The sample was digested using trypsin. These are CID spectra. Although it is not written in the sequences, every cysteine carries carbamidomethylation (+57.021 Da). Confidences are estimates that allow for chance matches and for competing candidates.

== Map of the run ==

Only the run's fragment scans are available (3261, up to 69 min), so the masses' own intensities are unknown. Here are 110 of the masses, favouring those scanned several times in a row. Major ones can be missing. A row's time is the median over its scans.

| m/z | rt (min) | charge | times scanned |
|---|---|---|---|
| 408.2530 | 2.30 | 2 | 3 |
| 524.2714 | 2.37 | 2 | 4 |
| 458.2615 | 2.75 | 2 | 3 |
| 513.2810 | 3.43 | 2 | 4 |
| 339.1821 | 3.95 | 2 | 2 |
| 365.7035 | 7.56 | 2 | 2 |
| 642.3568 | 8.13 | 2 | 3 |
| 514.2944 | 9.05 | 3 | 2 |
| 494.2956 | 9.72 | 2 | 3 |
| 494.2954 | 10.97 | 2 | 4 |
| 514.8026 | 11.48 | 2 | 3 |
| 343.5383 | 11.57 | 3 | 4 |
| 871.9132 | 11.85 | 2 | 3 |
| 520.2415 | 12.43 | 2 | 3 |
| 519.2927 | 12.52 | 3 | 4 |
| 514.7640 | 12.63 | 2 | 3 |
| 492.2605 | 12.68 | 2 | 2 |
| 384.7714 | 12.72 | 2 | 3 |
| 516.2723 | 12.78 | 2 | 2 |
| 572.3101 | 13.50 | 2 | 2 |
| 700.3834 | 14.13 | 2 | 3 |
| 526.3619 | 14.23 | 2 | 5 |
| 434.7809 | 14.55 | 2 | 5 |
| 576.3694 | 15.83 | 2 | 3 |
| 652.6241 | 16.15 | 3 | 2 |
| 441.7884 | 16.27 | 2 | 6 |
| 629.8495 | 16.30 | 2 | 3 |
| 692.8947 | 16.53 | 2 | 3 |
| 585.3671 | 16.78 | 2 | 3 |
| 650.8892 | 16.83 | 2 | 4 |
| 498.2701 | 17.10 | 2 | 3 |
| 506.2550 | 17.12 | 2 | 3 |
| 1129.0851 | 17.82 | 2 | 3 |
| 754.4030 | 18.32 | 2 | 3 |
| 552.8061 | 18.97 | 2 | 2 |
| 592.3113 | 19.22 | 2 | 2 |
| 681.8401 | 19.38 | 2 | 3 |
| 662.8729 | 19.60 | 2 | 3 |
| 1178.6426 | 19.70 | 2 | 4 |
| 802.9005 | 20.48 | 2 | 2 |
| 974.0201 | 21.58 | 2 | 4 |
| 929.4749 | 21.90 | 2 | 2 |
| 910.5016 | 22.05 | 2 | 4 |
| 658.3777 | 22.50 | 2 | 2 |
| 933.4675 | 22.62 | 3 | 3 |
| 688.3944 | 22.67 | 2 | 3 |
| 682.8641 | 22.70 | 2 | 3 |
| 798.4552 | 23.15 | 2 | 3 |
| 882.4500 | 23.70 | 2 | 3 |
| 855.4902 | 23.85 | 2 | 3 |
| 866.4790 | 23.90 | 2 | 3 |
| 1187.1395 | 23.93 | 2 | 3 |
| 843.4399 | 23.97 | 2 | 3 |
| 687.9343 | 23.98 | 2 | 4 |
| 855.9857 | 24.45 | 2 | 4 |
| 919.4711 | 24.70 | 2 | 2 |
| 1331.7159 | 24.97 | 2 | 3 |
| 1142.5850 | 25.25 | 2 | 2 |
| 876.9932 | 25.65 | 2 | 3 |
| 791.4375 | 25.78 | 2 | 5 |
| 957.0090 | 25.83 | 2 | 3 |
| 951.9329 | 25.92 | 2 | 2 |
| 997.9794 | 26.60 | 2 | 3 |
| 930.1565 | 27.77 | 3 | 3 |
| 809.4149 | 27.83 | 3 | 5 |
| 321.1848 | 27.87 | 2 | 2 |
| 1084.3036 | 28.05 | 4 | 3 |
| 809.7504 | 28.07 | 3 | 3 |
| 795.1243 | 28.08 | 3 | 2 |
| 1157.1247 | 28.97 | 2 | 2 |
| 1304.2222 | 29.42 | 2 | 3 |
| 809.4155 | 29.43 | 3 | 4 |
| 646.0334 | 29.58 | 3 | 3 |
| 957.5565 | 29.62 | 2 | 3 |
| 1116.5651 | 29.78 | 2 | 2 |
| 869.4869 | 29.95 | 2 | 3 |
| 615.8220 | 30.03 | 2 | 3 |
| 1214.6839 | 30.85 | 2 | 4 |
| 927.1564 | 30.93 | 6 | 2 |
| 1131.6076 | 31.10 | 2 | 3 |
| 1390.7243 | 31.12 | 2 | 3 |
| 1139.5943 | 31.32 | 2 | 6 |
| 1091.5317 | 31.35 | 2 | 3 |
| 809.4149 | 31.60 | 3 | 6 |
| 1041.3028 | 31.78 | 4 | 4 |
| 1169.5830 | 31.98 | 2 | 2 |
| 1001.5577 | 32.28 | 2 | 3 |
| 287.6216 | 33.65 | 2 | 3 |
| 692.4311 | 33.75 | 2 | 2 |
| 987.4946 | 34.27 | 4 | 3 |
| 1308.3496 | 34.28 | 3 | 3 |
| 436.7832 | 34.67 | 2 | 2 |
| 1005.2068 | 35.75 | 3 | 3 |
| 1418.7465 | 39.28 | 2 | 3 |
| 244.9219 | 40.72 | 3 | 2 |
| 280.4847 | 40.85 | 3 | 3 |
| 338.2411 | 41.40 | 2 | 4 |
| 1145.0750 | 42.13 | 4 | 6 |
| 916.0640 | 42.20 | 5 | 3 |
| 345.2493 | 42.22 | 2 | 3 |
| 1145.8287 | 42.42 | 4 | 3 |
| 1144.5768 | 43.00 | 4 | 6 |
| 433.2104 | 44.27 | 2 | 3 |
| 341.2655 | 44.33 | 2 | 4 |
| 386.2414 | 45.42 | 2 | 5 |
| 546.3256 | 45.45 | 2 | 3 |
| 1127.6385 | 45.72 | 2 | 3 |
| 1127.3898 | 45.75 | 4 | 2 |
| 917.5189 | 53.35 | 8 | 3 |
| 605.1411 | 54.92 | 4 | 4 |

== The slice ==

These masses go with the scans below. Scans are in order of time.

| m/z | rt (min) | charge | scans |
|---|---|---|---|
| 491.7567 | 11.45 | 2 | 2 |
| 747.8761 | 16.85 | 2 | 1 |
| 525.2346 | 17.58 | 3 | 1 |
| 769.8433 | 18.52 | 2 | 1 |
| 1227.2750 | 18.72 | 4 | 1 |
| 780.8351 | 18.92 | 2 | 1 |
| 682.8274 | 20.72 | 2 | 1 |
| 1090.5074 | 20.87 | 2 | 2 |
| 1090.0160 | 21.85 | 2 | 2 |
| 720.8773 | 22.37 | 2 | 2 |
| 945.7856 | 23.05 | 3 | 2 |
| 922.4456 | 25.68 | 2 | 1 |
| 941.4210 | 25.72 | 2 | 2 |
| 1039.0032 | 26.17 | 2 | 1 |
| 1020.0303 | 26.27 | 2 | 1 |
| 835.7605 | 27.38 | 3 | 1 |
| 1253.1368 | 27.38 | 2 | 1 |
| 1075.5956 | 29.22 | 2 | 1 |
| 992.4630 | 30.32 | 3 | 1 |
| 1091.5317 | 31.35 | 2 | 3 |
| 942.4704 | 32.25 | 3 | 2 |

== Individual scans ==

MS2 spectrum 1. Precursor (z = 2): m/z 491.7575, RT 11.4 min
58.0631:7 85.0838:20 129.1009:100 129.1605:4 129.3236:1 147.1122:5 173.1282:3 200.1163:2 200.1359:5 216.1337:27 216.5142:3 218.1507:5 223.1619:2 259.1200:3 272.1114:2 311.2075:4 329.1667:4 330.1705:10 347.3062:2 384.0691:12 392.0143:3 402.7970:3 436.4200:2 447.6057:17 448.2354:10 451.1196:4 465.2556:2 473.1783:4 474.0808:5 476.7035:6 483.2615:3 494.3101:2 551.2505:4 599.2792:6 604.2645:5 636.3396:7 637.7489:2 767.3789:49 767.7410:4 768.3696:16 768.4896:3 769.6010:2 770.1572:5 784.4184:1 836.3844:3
Peak annotations: none
Potential peptides: not identified

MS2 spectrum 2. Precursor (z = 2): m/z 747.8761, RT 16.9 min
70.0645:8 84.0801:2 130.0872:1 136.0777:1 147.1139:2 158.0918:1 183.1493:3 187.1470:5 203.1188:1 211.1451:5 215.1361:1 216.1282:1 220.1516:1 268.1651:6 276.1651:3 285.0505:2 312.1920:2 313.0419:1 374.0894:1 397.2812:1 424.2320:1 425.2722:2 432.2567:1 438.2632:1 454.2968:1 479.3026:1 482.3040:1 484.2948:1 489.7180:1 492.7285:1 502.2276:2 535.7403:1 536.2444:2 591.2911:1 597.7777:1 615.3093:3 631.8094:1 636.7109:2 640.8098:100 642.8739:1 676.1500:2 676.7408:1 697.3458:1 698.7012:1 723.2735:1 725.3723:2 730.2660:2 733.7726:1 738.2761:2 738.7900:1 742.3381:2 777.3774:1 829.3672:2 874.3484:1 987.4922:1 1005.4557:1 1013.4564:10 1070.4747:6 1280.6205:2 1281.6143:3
Peak annotations:
m/z 640.81: y12^2
m/z 1013.46: y9
m/z 70.06: imm. P
m/z 1070.47: y10
m/z 268.17: internal PLG
m/z 187.15: a2
m/z 211.15: internal LP
m/z 276.17: y2
m/z 183.15: internal LP-CO
m/z 1280.62: y12
m/z 312.19: b3
m/z 425.27: b4
m/z 829.37: y7
m/z 742.34: y6
m/z 535.74: y10^2
m/z 482.30: b5
m/z 397.28: a4
m/z 215.14: b2
m/z 631.81: y12-H2O^2
m/z 697.35: y13^2
m/z 136.08: imm. Y
m/z 158.09: y1-NH3
Potential peptides:
  TLPLGPSSSSYETR - firm

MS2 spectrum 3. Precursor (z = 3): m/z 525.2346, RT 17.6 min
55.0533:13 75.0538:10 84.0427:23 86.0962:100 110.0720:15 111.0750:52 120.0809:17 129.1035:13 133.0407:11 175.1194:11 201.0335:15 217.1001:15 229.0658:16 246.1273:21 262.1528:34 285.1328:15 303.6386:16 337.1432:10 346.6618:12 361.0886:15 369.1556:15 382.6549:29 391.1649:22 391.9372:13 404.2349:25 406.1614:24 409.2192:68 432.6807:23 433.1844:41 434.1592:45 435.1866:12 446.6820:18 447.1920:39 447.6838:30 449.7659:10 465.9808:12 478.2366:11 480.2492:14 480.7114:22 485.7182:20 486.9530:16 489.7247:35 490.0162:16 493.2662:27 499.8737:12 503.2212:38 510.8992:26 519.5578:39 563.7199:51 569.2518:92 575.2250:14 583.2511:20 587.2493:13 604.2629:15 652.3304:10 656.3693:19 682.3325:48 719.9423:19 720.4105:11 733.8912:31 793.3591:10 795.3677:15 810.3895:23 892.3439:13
Peak annotations:
m/z 86.10: imm. L/I
m/z 569.25: y4
m/z 409.22: y3
m/z 682.33: y5
m/z 434.16: b3
m/z 519.56: parent-NH3^3
m/z 503.22: b8^2
m/z 262.15: y2
m/z 382.65: b6^2
m/z 406.16: a3
m/z 810.39: y6
m/z 485.72: y7^2
m/z 446.68: b7^2
m/z 120.08: imm. F
m/z 604.26: b5
m/z 110.07: imm. H
m/z 285.13: y4^2
m/z 892.34: b7
m/z 175.12: y1
m/z 793.36: y6-NH3
Potential peptides:
  [Formyl]-MHHIGCQLCFSR - fair

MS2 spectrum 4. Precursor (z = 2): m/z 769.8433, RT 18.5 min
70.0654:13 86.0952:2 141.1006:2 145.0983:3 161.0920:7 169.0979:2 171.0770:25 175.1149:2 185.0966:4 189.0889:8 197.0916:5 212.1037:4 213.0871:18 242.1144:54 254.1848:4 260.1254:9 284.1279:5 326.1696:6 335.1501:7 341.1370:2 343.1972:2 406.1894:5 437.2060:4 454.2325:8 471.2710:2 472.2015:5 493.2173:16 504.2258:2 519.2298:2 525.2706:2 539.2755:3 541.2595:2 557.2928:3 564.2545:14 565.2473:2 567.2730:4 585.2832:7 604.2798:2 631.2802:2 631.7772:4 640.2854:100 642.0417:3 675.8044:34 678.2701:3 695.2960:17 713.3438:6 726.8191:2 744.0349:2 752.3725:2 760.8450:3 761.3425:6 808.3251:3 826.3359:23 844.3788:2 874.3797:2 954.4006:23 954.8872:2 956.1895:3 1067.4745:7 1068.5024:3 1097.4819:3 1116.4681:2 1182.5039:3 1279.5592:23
Peak annotations:
m/z 640.29: y11^2
m/z 242.11: b3-H2O
m/z 675.80: y12^2
m/z 171.08: b2-H2O
m/z 826.34: y7
m/z 1279.56: y11
m/z 954.40: y8
m/z 213.09: internal PD
m/z 695.30: y6
m/z 493.22: y4
m/z 564.25: y5
m/z 70.07: imm. P
m/z 260.13: b3
m/z 454.23: internal PDLQ
m/z 189.09: b2
m/z 335.15: y2
m/z 161.09: a2
m/z 585.28: b6
m/z 1067.47: y9
m/z 326.17: internal PDL
m/z 761.34: parent-NH3^2
m/z 713.34: b7
m/z 472.20: b5
m/z 406.19: y3
m/z 631.78: y11-NH3^2
m/z 567.27: b6-H2O
m/z 808.33: y7-H2O
m/z 1182.50: y10
m/z 760.85: parent-H2O^2
m/z 557.29: a6
m/z 678.27: y6-NH3
m/z 1116.47: b11-NH3
m/z 169.10: internal AP
m/z 844.38: b8
m/z 631.28: y11-H2O^2
m/z 141.10: internal AP-CO
m/z 86.10: imm. L/I
Potential peptides:
  STAPDLQMMASACR - firm

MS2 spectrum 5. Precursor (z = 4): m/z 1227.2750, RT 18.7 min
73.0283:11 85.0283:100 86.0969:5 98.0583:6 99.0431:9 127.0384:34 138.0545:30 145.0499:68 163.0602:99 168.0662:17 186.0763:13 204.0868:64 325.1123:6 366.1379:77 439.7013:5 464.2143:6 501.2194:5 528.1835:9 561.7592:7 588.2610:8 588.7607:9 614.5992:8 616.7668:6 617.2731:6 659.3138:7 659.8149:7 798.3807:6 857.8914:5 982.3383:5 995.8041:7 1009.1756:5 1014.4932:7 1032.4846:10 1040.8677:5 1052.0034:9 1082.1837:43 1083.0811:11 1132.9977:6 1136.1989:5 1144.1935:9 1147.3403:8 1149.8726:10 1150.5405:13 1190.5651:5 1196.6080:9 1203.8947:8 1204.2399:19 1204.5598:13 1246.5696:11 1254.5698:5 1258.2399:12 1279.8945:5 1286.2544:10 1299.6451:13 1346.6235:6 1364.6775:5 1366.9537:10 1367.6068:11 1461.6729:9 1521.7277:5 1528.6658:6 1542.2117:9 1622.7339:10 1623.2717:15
Peak annotations: none
Potential peptides: unassigned

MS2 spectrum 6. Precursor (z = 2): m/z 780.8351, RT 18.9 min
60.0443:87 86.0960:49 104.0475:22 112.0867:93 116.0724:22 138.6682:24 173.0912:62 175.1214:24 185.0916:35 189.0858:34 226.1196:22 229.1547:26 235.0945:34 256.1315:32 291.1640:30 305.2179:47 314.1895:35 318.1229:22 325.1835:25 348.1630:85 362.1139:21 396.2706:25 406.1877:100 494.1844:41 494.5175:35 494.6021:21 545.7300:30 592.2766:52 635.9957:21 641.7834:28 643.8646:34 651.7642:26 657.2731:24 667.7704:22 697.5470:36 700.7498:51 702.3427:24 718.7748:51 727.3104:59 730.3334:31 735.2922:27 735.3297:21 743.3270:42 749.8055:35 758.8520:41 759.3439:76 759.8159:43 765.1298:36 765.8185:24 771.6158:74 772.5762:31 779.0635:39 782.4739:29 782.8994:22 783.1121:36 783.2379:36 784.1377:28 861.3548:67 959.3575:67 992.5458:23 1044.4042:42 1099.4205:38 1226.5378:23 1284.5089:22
Peak annotations: none
Potential peptides: not identified

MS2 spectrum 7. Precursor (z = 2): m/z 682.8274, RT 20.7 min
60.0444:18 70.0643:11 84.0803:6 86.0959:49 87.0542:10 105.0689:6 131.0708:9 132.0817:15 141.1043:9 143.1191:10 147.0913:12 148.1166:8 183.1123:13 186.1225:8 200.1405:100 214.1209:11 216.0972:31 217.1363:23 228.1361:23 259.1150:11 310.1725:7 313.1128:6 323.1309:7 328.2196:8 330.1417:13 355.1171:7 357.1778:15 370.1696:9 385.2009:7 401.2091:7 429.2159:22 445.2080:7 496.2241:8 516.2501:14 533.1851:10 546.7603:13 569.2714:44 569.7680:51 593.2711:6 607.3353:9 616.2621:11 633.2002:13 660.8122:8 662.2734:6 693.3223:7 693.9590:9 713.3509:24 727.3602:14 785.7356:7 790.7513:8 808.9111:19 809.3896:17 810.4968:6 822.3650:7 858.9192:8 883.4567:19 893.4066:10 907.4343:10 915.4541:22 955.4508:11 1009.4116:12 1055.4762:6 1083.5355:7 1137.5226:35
Peak annotations: none
Potential peptides: none found

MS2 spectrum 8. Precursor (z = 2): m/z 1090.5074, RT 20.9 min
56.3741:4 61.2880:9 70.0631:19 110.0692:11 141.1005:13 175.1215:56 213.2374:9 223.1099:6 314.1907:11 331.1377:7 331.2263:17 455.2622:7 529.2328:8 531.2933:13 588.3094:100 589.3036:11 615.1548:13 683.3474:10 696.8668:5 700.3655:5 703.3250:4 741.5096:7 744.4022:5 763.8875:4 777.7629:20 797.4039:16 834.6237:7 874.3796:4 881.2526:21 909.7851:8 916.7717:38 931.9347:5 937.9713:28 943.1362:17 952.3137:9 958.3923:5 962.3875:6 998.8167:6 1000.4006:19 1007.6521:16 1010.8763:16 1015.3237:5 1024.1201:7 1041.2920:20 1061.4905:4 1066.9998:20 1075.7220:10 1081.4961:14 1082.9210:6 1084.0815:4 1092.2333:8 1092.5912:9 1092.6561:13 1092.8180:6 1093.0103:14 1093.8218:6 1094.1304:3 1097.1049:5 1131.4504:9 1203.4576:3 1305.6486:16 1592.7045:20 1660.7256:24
Peak annotations:
m/z 588.31: y5
m/z 175.12: y1
m/z 1660.73: y14
m/z 1592.70: b13
m/z 797.40: b6
m/z 1081.50: parent-H2O^2
m/z 531.29: y4
m/z 683.35: b5
m/z 703.33: y6
Potential peptides:
  RSYLYNYEGSMLN[Deamidated]GLQDR - good

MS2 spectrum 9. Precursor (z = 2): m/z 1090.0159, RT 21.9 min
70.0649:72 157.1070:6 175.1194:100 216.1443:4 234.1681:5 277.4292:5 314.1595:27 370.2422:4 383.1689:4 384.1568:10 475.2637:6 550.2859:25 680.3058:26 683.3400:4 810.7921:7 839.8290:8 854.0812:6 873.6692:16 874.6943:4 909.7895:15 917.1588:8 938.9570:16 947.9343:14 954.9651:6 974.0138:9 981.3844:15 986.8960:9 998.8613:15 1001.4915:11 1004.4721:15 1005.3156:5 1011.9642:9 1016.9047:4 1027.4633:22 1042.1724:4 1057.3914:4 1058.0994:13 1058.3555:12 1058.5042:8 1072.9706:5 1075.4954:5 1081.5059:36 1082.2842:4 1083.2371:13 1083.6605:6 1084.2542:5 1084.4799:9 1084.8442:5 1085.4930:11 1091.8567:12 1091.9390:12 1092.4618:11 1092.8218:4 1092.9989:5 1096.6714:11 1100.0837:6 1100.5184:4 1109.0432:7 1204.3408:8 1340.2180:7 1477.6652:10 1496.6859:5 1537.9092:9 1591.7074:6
Compared with scan 8, this peptide measures about 0.98 Da lighter. Recurring here: that scan's b5 and y1. Shifted by that mass: scan 8's b13 to 1591.71.
Peak annotations:
m/z 175.12: y1
m/z 1081.51: parent-NH3^2
m/z 1477.67: b12
m/z 1011.96: y17^2
m/z 157.11: y1-H2O
m/z 1591.71: b13
m/z 1496.69: y13
m/z 216.14: a2
m/z 683.34: b5
Potential peptides:
  RSYLYNYEGSMLNGLQDR - good

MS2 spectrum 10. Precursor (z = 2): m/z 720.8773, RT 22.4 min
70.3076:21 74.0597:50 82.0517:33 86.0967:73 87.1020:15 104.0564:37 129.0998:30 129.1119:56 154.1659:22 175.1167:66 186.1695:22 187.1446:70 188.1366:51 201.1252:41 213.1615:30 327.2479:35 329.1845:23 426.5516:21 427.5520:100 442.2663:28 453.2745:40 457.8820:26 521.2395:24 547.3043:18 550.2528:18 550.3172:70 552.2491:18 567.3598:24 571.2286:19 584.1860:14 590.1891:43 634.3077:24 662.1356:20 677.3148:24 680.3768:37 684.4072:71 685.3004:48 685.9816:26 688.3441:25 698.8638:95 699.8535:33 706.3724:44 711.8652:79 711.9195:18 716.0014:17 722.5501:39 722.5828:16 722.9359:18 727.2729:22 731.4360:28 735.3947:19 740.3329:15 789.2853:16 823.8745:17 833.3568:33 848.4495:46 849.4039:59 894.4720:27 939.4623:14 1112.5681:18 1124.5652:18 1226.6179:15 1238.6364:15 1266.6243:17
Peak annotations:
m/z 711.87: parent-H2O^2
m/z 86.10: imm. L/I
m/z 175.12: y1
m/z 74.06: imm. T
m/z 706.37: b6
m/z 201.13: b2
m/z 442.27: b4
m/z 894.47: b8
m/z 329.18: b3
m/z 735.39: y6
m/z 547.30: y4
m/z 1112.57: y9
m/z 1266.62: b11
Potential peptides:
  LSQLLESTMQIR plus a sodium ion in place of a proton (+21.982 Da), site not determined - good

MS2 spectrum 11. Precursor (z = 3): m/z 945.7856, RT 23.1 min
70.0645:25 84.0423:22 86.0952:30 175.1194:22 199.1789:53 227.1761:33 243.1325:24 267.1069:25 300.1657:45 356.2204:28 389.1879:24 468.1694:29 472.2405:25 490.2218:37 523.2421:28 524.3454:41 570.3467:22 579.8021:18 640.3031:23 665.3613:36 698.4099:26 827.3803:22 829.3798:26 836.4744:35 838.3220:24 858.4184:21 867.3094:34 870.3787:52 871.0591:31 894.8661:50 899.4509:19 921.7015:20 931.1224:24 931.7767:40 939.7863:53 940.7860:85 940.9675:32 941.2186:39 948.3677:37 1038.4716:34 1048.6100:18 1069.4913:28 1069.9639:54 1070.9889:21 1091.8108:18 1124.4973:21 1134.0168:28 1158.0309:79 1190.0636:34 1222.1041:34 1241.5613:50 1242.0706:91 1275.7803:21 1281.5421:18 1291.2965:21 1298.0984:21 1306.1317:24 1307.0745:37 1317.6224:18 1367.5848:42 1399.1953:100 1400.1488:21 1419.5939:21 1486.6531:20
Peak annotations:
m/z 199.18: a2
m/z 939.79: parent-H2O^3
m/z 894.87: y14^2
m/z 1190.06: y19^2
m/z 1038.47: y8
m/z 227.18: b2
m/z 86.10: imm. L/I
m/z 1069.49: y17^2
m/z 356.22: b3
m/z 698.41: b6
m/z 472.24: internal ETLQ
m/z 838.32: y13^2
m/z 570.35: b5
m/z 827.38: y20^3
m/z 175.12: y1
m/z 1124.50: y18-H2O^2
m/z 899.45: b15^2
Potential peptides:
  IIETLQHIVLNNQQDFHDDVSYR with a potassium ion in place of a proton (+37.956 Da) (unlocalised) - tentative

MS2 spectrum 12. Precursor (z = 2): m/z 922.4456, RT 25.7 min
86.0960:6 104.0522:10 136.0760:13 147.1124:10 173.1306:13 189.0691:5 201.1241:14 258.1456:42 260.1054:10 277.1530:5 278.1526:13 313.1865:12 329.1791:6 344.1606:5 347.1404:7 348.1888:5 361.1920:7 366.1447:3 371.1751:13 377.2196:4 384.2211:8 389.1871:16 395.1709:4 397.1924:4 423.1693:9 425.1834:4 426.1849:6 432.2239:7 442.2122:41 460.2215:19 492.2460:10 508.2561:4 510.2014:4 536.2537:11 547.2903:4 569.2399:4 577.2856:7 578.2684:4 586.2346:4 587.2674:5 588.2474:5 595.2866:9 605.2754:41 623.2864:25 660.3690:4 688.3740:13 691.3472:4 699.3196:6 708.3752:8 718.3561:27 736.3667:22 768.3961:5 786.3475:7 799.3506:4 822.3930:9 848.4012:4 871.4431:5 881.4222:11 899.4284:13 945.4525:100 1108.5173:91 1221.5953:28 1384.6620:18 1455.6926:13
Peak annotations:
m/z 945.45: y8
m/z 1108.52: y9
m/z 258.15: b3
m/z 442.21: b5-H2O
m/z 605.28: b6-H2O
m/z 1221.60: y10
m/z 718.36: b7-H2O
m/z 623.29: b6
m/z 736.37: b7
m/z 460.22: b5
m/z 1384.66: y11
m/z 389.19: b4
m/z 201.12: b2
m/z 136.08: imm. Y
m/z 371.18: b4-H2O
m/z 688.37: y6
m/z 278.15: y2
m/z 173.13: a2
m/z 1455.69: y12
m/z 899.43: b8
m/z 881.42: b8-H2O
m/z 492.25: y4
m/z 104.05: imm. M
m/z 260.11: internal GMA
m/z 147.11: y1
m/z 595.29: a6
m/z 822.39: y14^2
m/z 423.17: internal GMAY
m/z 708.38: a7
m/z 432.22: a5
m/z 361.19: a4
m/z 86.10: imm. L/I
m/z 189.07: internal GM
m/z 871.44: a8
m/z 348.19: internal AYI
m/z 277.15: internal YI
m/z 377.22: y3
m/z 569.24: internal PCPVD
m/z 848.40: y7
m/z 366.14: internal MAY
Potential peptides:
  SIGMAYIYPCPVDVMK - firm

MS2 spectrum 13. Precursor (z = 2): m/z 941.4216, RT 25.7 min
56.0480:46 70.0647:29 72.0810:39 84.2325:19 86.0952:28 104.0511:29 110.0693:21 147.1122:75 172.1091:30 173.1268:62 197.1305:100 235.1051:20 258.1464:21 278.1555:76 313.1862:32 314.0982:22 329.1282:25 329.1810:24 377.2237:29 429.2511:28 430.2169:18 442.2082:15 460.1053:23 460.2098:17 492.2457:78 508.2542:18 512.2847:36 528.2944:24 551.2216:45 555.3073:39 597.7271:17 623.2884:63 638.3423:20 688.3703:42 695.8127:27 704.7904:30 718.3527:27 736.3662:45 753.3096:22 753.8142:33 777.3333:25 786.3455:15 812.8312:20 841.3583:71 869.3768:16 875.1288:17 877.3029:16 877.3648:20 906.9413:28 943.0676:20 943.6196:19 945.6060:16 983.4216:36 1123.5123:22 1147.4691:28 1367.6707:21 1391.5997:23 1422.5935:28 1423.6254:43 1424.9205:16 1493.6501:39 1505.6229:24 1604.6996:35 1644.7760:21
Peak annotations: none
Potential peptides: no confident match

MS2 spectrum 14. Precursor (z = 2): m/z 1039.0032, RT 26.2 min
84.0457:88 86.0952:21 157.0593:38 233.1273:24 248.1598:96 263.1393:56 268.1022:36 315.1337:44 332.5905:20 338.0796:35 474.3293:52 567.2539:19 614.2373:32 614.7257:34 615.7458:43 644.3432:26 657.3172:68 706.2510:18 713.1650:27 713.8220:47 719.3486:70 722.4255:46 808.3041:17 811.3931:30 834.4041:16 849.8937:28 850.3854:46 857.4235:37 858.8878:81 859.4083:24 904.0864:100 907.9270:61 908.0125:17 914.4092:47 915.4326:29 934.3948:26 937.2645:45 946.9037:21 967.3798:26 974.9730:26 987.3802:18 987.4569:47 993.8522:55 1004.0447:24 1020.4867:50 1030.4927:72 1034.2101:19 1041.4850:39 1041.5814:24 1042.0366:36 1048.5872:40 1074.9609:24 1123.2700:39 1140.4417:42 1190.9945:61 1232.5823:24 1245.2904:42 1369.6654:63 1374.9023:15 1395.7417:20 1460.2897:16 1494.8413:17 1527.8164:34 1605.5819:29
Peak annotations:
m/z 248.16: y2
m/z 1030.49: parent-NH3^2
m/z 1369.67: y12
m/z 907.93: y16^2
m/z 263.14: b2
m/z 474.33: y4
m/z 1020.49: b9
m/z 811.39: y7
m/z 86.10: imm. L/I
Potential peptides:
  VYLMNSPNTVFPSDIITK and a calcium ion in place of two protons (+37.947 Da), position not fixed by the fragments - tentative

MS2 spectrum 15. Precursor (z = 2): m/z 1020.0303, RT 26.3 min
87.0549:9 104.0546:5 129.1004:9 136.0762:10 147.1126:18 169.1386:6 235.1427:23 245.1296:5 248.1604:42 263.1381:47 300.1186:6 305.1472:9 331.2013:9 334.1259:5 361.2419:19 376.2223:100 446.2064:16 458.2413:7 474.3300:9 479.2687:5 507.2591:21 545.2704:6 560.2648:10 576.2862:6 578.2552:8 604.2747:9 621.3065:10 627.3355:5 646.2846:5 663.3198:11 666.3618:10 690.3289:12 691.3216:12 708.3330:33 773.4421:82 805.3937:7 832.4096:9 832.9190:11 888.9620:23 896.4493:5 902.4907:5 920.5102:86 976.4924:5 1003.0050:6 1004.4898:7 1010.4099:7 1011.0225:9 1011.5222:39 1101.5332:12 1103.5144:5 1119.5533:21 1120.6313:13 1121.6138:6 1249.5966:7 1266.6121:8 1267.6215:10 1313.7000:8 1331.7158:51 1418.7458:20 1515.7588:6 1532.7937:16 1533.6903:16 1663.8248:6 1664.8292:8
Peak annotations:
m/z 376.22: b3
m/z 920.51: y8
m/z 773.44: y7
m/z 1331.72: y12
m/z 263.14: b2
m/z 248.16: y2
m/z 1011.52: parent-NH3^2
m/z 708.33: b6
m/z 888.96: y16^2
m/z 235.14: a2
m/z 1119.55: b10
m/z 507.26: b4
m/z 1418.75: y13
m/z 361.24: y3
m/z 147.11: y1
m/z 1532.79: y14
m/z 446.21: internal LMNS
m/z 1120.63: y10
m/z 1101.53: b10-H2O
m/z 691.32: b6-NH3
m/z 690.33: b6-H2O
m/z 666.36: y12^2
m/z 1267.62: b11 M+1
m/z 621.31: b5
m/z 136.08: imm. Y
m/z 1011.02: parent-H2O^2
m/z 87.05: imm. N
m/z 474.33: y4
m/z 604.27: b5-NH3
m/z 129.10: y1-H2O
m/z 832.41: y15^2
m/z 1266.61: b11
m/z 1664.83: y15 M+1
m/z 1313.70: y12-H2O
m/z 1249.60: b11-NH3
m/z 805.39: b7
m/z 300.12: internal PSD
m/z 1663.82: y15
m/z 1515.76: y14-NH3
m/z 627.34: internal PSDIIT
m/z 104.05: imm. M
m/z 245.13: b2-H2O
m/z 902.49: y8-H2O
m/z 479.27: a4
Potential peptides:
  VYLMNSPNTVFPSDIITK - firm

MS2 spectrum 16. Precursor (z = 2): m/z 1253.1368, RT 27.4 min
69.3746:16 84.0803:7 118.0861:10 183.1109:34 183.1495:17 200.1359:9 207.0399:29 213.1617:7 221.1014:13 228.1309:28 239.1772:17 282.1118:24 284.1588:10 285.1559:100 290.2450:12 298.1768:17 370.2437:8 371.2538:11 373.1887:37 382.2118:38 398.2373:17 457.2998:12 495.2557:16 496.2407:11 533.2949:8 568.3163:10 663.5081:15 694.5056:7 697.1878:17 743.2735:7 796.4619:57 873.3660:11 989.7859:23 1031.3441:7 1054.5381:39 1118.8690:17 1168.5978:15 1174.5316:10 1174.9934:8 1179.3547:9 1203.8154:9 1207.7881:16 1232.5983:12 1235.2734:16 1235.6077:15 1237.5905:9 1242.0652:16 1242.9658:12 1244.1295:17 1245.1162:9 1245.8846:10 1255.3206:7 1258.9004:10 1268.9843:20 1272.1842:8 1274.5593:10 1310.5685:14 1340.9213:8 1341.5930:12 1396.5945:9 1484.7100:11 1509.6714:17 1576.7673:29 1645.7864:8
Peak annotations:
m/z 285.16: b3
m/z 796.46: b8
m/z 1054.54: y19^2
m/z 398.24: b4
m/z 1244.13: parent-H2O^2
m/z 298.18: internal PLS
m/z 1396.59: y12
m/z 370.24: a4
m/z 533.29: y5
m/z 84.08: imm. K-NH3
Potential peptides:
  GLNIPLSTLLSSTQSCHYSIDAK - tentative

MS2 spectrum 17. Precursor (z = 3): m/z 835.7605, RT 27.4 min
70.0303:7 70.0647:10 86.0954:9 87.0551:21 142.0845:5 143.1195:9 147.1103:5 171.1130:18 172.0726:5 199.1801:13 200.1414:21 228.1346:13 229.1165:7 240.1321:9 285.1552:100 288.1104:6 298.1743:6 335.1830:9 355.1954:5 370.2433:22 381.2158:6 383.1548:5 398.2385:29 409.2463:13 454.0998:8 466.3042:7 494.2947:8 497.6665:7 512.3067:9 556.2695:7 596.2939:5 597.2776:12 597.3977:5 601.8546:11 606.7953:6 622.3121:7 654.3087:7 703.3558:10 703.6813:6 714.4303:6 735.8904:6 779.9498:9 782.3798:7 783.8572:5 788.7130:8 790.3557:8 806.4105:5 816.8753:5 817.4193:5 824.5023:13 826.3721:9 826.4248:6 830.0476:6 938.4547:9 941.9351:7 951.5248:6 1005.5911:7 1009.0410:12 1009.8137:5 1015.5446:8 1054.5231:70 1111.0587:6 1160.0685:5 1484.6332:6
Peak annotations:
m/z 285.16: b3
m/z 1054.52: y19^2
m/z 398.24: b4
m/z 370.24: a4
m/z 87.06: imm. N
m/z 171.11: b2
m/z 70.06: imm. P
m/z 143.12: a2
m/z 512.31: internal PLSTL
m/z 86.10: imm. L/I
m/z 790.36: y14-NH3^2
m/z 1005.59: b10-NH3
m/z 298.17: internal PLS
m/z 1111.06: y20^2
m/z 381.22: b4-NH3
m/z 147.11: y1
Potential peptides:
  GLNIPLSTLLSSTQSCHYSIDAK - tentative

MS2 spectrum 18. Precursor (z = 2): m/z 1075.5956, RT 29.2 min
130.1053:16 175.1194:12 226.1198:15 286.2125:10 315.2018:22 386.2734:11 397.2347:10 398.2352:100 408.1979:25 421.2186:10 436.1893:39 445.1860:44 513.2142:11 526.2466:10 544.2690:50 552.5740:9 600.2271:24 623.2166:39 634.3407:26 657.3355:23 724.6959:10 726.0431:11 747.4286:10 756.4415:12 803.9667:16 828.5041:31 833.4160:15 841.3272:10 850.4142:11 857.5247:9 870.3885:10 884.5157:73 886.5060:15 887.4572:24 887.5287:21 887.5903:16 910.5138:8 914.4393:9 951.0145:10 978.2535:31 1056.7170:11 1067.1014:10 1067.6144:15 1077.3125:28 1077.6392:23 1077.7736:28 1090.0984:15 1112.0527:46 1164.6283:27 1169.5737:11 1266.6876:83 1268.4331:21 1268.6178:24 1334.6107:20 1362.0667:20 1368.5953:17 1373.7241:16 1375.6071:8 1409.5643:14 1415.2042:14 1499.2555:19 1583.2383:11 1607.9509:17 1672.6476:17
Peak annotations: none
Potential peptides: none found

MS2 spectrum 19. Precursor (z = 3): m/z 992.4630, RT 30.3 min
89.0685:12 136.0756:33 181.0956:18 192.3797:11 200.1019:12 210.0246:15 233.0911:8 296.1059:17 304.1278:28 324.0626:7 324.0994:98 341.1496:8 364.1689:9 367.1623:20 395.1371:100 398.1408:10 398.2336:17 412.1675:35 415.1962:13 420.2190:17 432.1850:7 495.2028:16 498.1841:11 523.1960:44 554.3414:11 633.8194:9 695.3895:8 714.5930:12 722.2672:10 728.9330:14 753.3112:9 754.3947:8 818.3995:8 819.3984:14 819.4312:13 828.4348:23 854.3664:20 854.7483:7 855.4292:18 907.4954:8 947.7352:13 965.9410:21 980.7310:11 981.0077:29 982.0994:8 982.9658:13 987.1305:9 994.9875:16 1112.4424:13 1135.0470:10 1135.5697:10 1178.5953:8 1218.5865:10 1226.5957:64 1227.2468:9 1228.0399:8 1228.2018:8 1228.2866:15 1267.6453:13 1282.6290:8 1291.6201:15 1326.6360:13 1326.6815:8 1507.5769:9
Peak annotations:
m/z 395.14: b3
m/z 324.10: b2
m/z 1226.60: y22^2
m/z 523.20: b4
m/z 136.08: imm. Y
m/z 981.01: y18^2
m/z 296.11: a2
m/z 420.22: y4
m/z 495.20: a4
m/z 633.82: y12^2
m/z 754.39: y14^2
Potential peptides:
  YCAQPSFCPNELLQPLHDLAAEASSR at M+1 - fair
  YCAQ[Deamidated]PSFCPNELLQPLHDLAAEASSR - speculative

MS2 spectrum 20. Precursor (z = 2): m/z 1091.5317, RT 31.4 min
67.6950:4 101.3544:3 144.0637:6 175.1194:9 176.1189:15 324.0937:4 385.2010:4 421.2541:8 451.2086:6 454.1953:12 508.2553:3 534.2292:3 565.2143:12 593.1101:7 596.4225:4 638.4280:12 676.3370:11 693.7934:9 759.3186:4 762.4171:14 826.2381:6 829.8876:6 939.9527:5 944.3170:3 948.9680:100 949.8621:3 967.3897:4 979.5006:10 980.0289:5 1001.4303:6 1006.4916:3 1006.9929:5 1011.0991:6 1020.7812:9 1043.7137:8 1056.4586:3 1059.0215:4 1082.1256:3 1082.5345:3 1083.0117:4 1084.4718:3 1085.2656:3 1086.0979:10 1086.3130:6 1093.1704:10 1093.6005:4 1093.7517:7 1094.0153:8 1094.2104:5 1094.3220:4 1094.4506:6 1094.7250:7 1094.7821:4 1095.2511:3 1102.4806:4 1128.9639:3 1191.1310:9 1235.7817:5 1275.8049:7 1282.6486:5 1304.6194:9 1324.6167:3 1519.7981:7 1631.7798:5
Peak annotations:
m/z 979.50: y8
m/z 175.12: y1
m/z 421.25: y3
m/z 1519.80: y14
m/z 1631.78: y15-NH3
m/z 1006.99: y18^2 M+1
m/z 1083.01: parent-NH3^2
m/z 534.23: b5
m/z 1082.53: parent-H2O^2
m/z 1006.49: y18^2
Potential peptides:
  VADPIEVGIAAEGLQEMFVR + a calcium ion in place of two protons (+37.947 Da) (site open) - tentative

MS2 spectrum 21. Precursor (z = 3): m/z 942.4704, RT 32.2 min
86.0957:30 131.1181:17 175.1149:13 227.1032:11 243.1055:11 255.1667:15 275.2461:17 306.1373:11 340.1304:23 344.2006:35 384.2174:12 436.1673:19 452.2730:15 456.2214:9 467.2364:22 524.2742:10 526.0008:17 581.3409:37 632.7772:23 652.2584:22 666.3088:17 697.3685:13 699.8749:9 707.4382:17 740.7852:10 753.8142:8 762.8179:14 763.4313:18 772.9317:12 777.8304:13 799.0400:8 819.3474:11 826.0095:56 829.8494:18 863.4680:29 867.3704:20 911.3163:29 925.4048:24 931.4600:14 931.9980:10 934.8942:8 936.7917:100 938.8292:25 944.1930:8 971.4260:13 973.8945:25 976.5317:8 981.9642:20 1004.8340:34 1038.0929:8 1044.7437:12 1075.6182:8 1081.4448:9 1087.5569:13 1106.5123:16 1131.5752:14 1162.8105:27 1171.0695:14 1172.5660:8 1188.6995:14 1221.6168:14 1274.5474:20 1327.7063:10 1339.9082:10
Peak annotations:
m/z 936.79: parent-NH3^3
m/z 86.10: imm. L/I
m/z 863.47: b7
m/z 632.78: y10-NH3^2
m/z 981.96: y16^2
m/z 867.37: y14-NH3^2
m/z 255.17: b2
m/z 1221.62: y20^2
m/z 1188.70: b10
m/z 1171.07: y19^2
m/z 772.93: b13^2
m/z 384.22: b3
m/z 819.35: y13^2
m/z 524.27: y4
m/z 753.81: y12-NH3^2
m/z 1075.62: b9
m/z 976.53: b8
Potential peptides:
  [Formyl]-IIETLQHIVLNNQQDFHDDVSYR - speculative

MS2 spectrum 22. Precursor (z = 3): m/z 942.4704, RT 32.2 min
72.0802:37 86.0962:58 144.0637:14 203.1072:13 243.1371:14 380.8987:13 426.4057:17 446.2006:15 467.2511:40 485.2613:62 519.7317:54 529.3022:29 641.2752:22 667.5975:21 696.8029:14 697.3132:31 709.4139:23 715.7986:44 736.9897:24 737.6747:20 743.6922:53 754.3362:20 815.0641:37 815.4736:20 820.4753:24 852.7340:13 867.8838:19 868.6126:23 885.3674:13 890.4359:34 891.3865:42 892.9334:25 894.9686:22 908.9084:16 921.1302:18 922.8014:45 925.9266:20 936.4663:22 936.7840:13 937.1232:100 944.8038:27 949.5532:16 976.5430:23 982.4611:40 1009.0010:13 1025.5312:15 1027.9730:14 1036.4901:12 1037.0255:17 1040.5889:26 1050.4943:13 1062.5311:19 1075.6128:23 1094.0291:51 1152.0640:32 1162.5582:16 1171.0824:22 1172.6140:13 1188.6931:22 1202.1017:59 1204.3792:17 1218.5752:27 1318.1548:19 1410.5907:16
Peak annotations:
m/z 485.26: b4
m/z 86.10: imm. L/I
m/z 519.73: y8^2
m/z 1094.03: b18^2
m/z 891.39: y7
m/z 467.25: b4-H2O
m/z 72.08: imm. V
m/z 529.30: b9-H2O^2
m/z 1075.61: b9
m/z 976.54: b8
m/z 641.28: y10^2
m/z 936.47: parent-H2O^3
m/z 1171.08: y19^2
m/z 1188.69: b10
m/z 754.34: y6
m/z 1162.56: y19-NH3^2
m/z 446.20: y7^2
m/z 696.80: y11-NH3^2
m/z 1050.49: y17^2
m/z 936.78: parent-NH3^3
Potential peptides:
  [Formyl]-IIETLQHIVLNNQQDFHDDVSYR - speculative

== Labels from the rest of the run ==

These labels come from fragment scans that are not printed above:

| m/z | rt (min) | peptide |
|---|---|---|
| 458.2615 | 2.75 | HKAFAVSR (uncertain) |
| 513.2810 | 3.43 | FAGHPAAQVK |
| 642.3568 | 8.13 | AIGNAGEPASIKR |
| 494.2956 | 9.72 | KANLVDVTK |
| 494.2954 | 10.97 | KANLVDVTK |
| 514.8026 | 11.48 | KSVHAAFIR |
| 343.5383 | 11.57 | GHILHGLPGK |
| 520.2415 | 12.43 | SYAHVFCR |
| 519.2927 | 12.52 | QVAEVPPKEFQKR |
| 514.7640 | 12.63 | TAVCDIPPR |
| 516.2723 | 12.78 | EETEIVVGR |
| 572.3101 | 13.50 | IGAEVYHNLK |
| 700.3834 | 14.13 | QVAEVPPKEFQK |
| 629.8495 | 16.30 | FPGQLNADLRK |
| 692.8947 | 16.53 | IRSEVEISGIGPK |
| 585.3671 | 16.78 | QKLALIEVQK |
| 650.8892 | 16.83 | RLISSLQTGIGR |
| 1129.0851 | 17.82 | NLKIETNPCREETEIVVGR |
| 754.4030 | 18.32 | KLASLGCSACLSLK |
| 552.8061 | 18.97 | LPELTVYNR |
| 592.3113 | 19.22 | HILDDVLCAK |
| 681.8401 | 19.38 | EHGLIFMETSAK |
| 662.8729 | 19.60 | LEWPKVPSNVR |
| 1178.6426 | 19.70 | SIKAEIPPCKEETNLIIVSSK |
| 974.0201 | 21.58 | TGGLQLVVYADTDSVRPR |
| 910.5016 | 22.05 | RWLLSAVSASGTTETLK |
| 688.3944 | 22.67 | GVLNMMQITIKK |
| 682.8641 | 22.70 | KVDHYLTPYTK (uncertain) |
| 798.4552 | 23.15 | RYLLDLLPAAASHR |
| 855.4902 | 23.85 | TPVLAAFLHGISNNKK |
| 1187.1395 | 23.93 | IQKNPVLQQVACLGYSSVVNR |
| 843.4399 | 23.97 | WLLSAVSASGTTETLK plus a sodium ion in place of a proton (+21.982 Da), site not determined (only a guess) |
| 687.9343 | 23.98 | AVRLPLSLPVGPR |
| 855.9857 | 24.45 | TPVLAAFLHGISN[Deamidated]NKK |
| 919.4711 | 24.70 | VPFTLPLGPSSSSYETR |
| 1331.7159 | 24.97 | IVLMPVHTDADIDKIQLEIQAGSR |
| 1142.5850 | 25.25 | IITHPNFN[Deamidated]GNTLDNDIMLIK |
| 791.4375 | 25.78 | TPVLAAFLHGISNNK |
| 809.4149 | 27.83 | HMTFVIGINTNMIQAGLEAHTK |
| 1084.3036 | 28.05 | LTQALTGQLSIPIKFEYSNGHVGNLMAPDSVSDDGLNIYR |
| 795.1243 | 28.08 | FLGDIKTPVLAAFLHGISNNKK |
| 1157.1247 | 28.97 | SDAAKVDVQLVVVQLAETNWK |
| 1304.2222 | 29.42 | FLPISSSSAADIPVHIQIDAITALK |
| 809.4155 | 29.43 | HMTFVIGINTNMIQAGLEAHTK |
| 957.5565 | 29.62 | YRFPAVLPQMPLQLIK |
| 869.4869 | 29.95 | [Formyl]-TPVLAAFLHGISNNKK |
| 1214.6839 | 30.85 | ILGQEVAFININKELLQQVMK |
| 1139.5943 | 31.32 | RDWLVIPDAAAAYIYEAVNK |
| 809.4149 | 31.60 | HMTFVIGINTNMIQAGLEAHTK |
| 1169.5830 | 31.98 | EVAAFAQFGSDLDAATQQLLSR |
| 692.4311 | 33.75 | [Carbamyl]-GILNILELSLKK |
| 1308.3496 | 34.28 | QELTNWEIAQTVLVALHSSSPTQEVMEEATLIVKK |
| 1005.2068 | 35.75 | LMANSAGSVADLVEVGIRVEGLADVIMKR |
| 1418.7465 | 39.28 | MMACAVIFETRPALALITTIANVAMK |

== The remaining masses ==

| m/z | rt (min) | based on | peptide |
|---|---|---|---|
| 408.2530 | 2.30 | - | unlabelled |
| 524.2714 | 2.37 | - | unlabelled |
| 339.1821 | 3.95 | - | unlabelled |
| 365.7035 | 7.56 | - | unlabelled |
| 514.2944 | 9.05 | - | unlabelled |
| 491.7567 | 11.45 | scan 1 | unlabelled |
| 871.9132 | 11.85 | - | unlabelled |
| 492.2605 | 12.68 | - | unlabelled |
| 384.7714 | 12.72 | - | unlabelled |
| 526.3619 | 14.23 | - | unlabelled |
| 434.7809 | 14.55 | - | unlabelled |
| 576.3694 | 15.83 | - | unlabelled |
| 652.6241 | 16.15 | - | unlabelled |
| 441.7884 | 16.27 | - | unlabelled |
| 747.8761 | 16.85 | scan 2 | TLPLGPSSSSYETR |
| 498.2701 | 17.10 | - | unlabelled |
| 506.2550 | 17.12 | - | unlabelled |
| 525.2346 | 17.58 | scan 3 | [Formyl]-MHHIGCQLCFSR (uncertain) |
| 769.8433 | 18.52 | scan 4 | STAPDLQMMASACR |
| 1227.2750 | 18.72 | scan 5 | unlabelled |
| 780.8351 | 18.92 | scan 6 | unlabelled |
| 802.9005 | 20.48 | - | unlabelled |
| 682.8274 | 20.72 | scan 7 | unlabelled |
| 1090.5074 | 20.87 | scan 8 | RSYLYNYEGSMLN[Deamidated]GLQDR |
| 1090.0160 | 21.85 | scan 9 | RSYLYNYEGSMLNGLQDR |
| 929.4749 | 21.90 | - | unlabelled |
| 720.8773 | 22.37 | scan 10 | LSQLLESTMQIR and a sodium ion in place of a proton (+21.982 Da), position not fixed by the fragments |
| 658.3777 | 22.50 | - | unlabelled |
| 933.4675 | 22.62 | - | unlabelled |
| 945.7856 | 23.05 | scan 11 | IIETLQHIVLNNQQDFHDDVSYR + a potassium ion in place of a proton (+37.956 Da) (site open) (only a guess) |
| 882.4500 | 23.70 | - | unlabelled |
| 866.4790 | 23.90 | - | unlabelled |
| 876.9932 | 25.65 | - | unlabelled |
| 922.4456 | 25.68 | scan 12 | SIGMAYIYPCPVDVMK |
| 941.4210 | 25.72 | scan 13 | unlabelled |
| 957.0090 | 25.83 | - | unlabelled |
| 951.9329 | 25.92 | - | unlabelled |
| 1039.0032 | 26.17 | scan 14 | VYLMNSPNTVFPSDIITK with a calcium ion in place of two protons (+37.947 Da) (unlocalised) (only a guess) |
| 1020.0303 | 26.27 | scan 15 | VYLMNSPNTVFPSDIITK |
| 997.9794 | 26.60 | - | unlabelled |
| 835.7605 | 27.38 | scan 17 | GLNIPLSTLLSSTQSCHYSIDAK (uncertain) |
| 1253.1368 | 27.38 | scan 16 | GLNIPLSTLLSSTQSCHYSIDAK (uncertain) |
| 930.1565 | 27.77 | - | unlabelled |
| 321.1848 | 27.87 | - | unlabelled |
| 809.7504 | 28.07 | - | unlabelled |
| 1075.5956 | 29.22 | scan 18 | unlabelled |
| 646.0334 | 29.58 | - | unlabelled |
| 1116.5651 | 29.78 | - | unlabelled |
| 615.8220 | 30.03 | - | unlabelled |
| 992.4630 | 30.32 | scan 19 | YCAQPSFCPNELLQPLHDLAAEASSR at M+1 (uncertain) |
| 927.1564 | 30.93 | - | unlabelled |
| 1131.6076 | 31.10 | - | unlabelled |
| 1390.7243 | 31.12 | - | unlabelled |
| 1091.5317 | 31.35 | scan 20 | VADPIEVGIAAEGLQEMFVR + a calcium ion in place of two protons (+37.947 Da) (site open) (only a guess) |
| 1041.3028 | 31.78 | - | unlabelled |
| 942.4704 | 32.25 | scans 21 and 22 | [Formyl]-IIETLQHIVLNNQQDFHDDVSYR (only a guess) |
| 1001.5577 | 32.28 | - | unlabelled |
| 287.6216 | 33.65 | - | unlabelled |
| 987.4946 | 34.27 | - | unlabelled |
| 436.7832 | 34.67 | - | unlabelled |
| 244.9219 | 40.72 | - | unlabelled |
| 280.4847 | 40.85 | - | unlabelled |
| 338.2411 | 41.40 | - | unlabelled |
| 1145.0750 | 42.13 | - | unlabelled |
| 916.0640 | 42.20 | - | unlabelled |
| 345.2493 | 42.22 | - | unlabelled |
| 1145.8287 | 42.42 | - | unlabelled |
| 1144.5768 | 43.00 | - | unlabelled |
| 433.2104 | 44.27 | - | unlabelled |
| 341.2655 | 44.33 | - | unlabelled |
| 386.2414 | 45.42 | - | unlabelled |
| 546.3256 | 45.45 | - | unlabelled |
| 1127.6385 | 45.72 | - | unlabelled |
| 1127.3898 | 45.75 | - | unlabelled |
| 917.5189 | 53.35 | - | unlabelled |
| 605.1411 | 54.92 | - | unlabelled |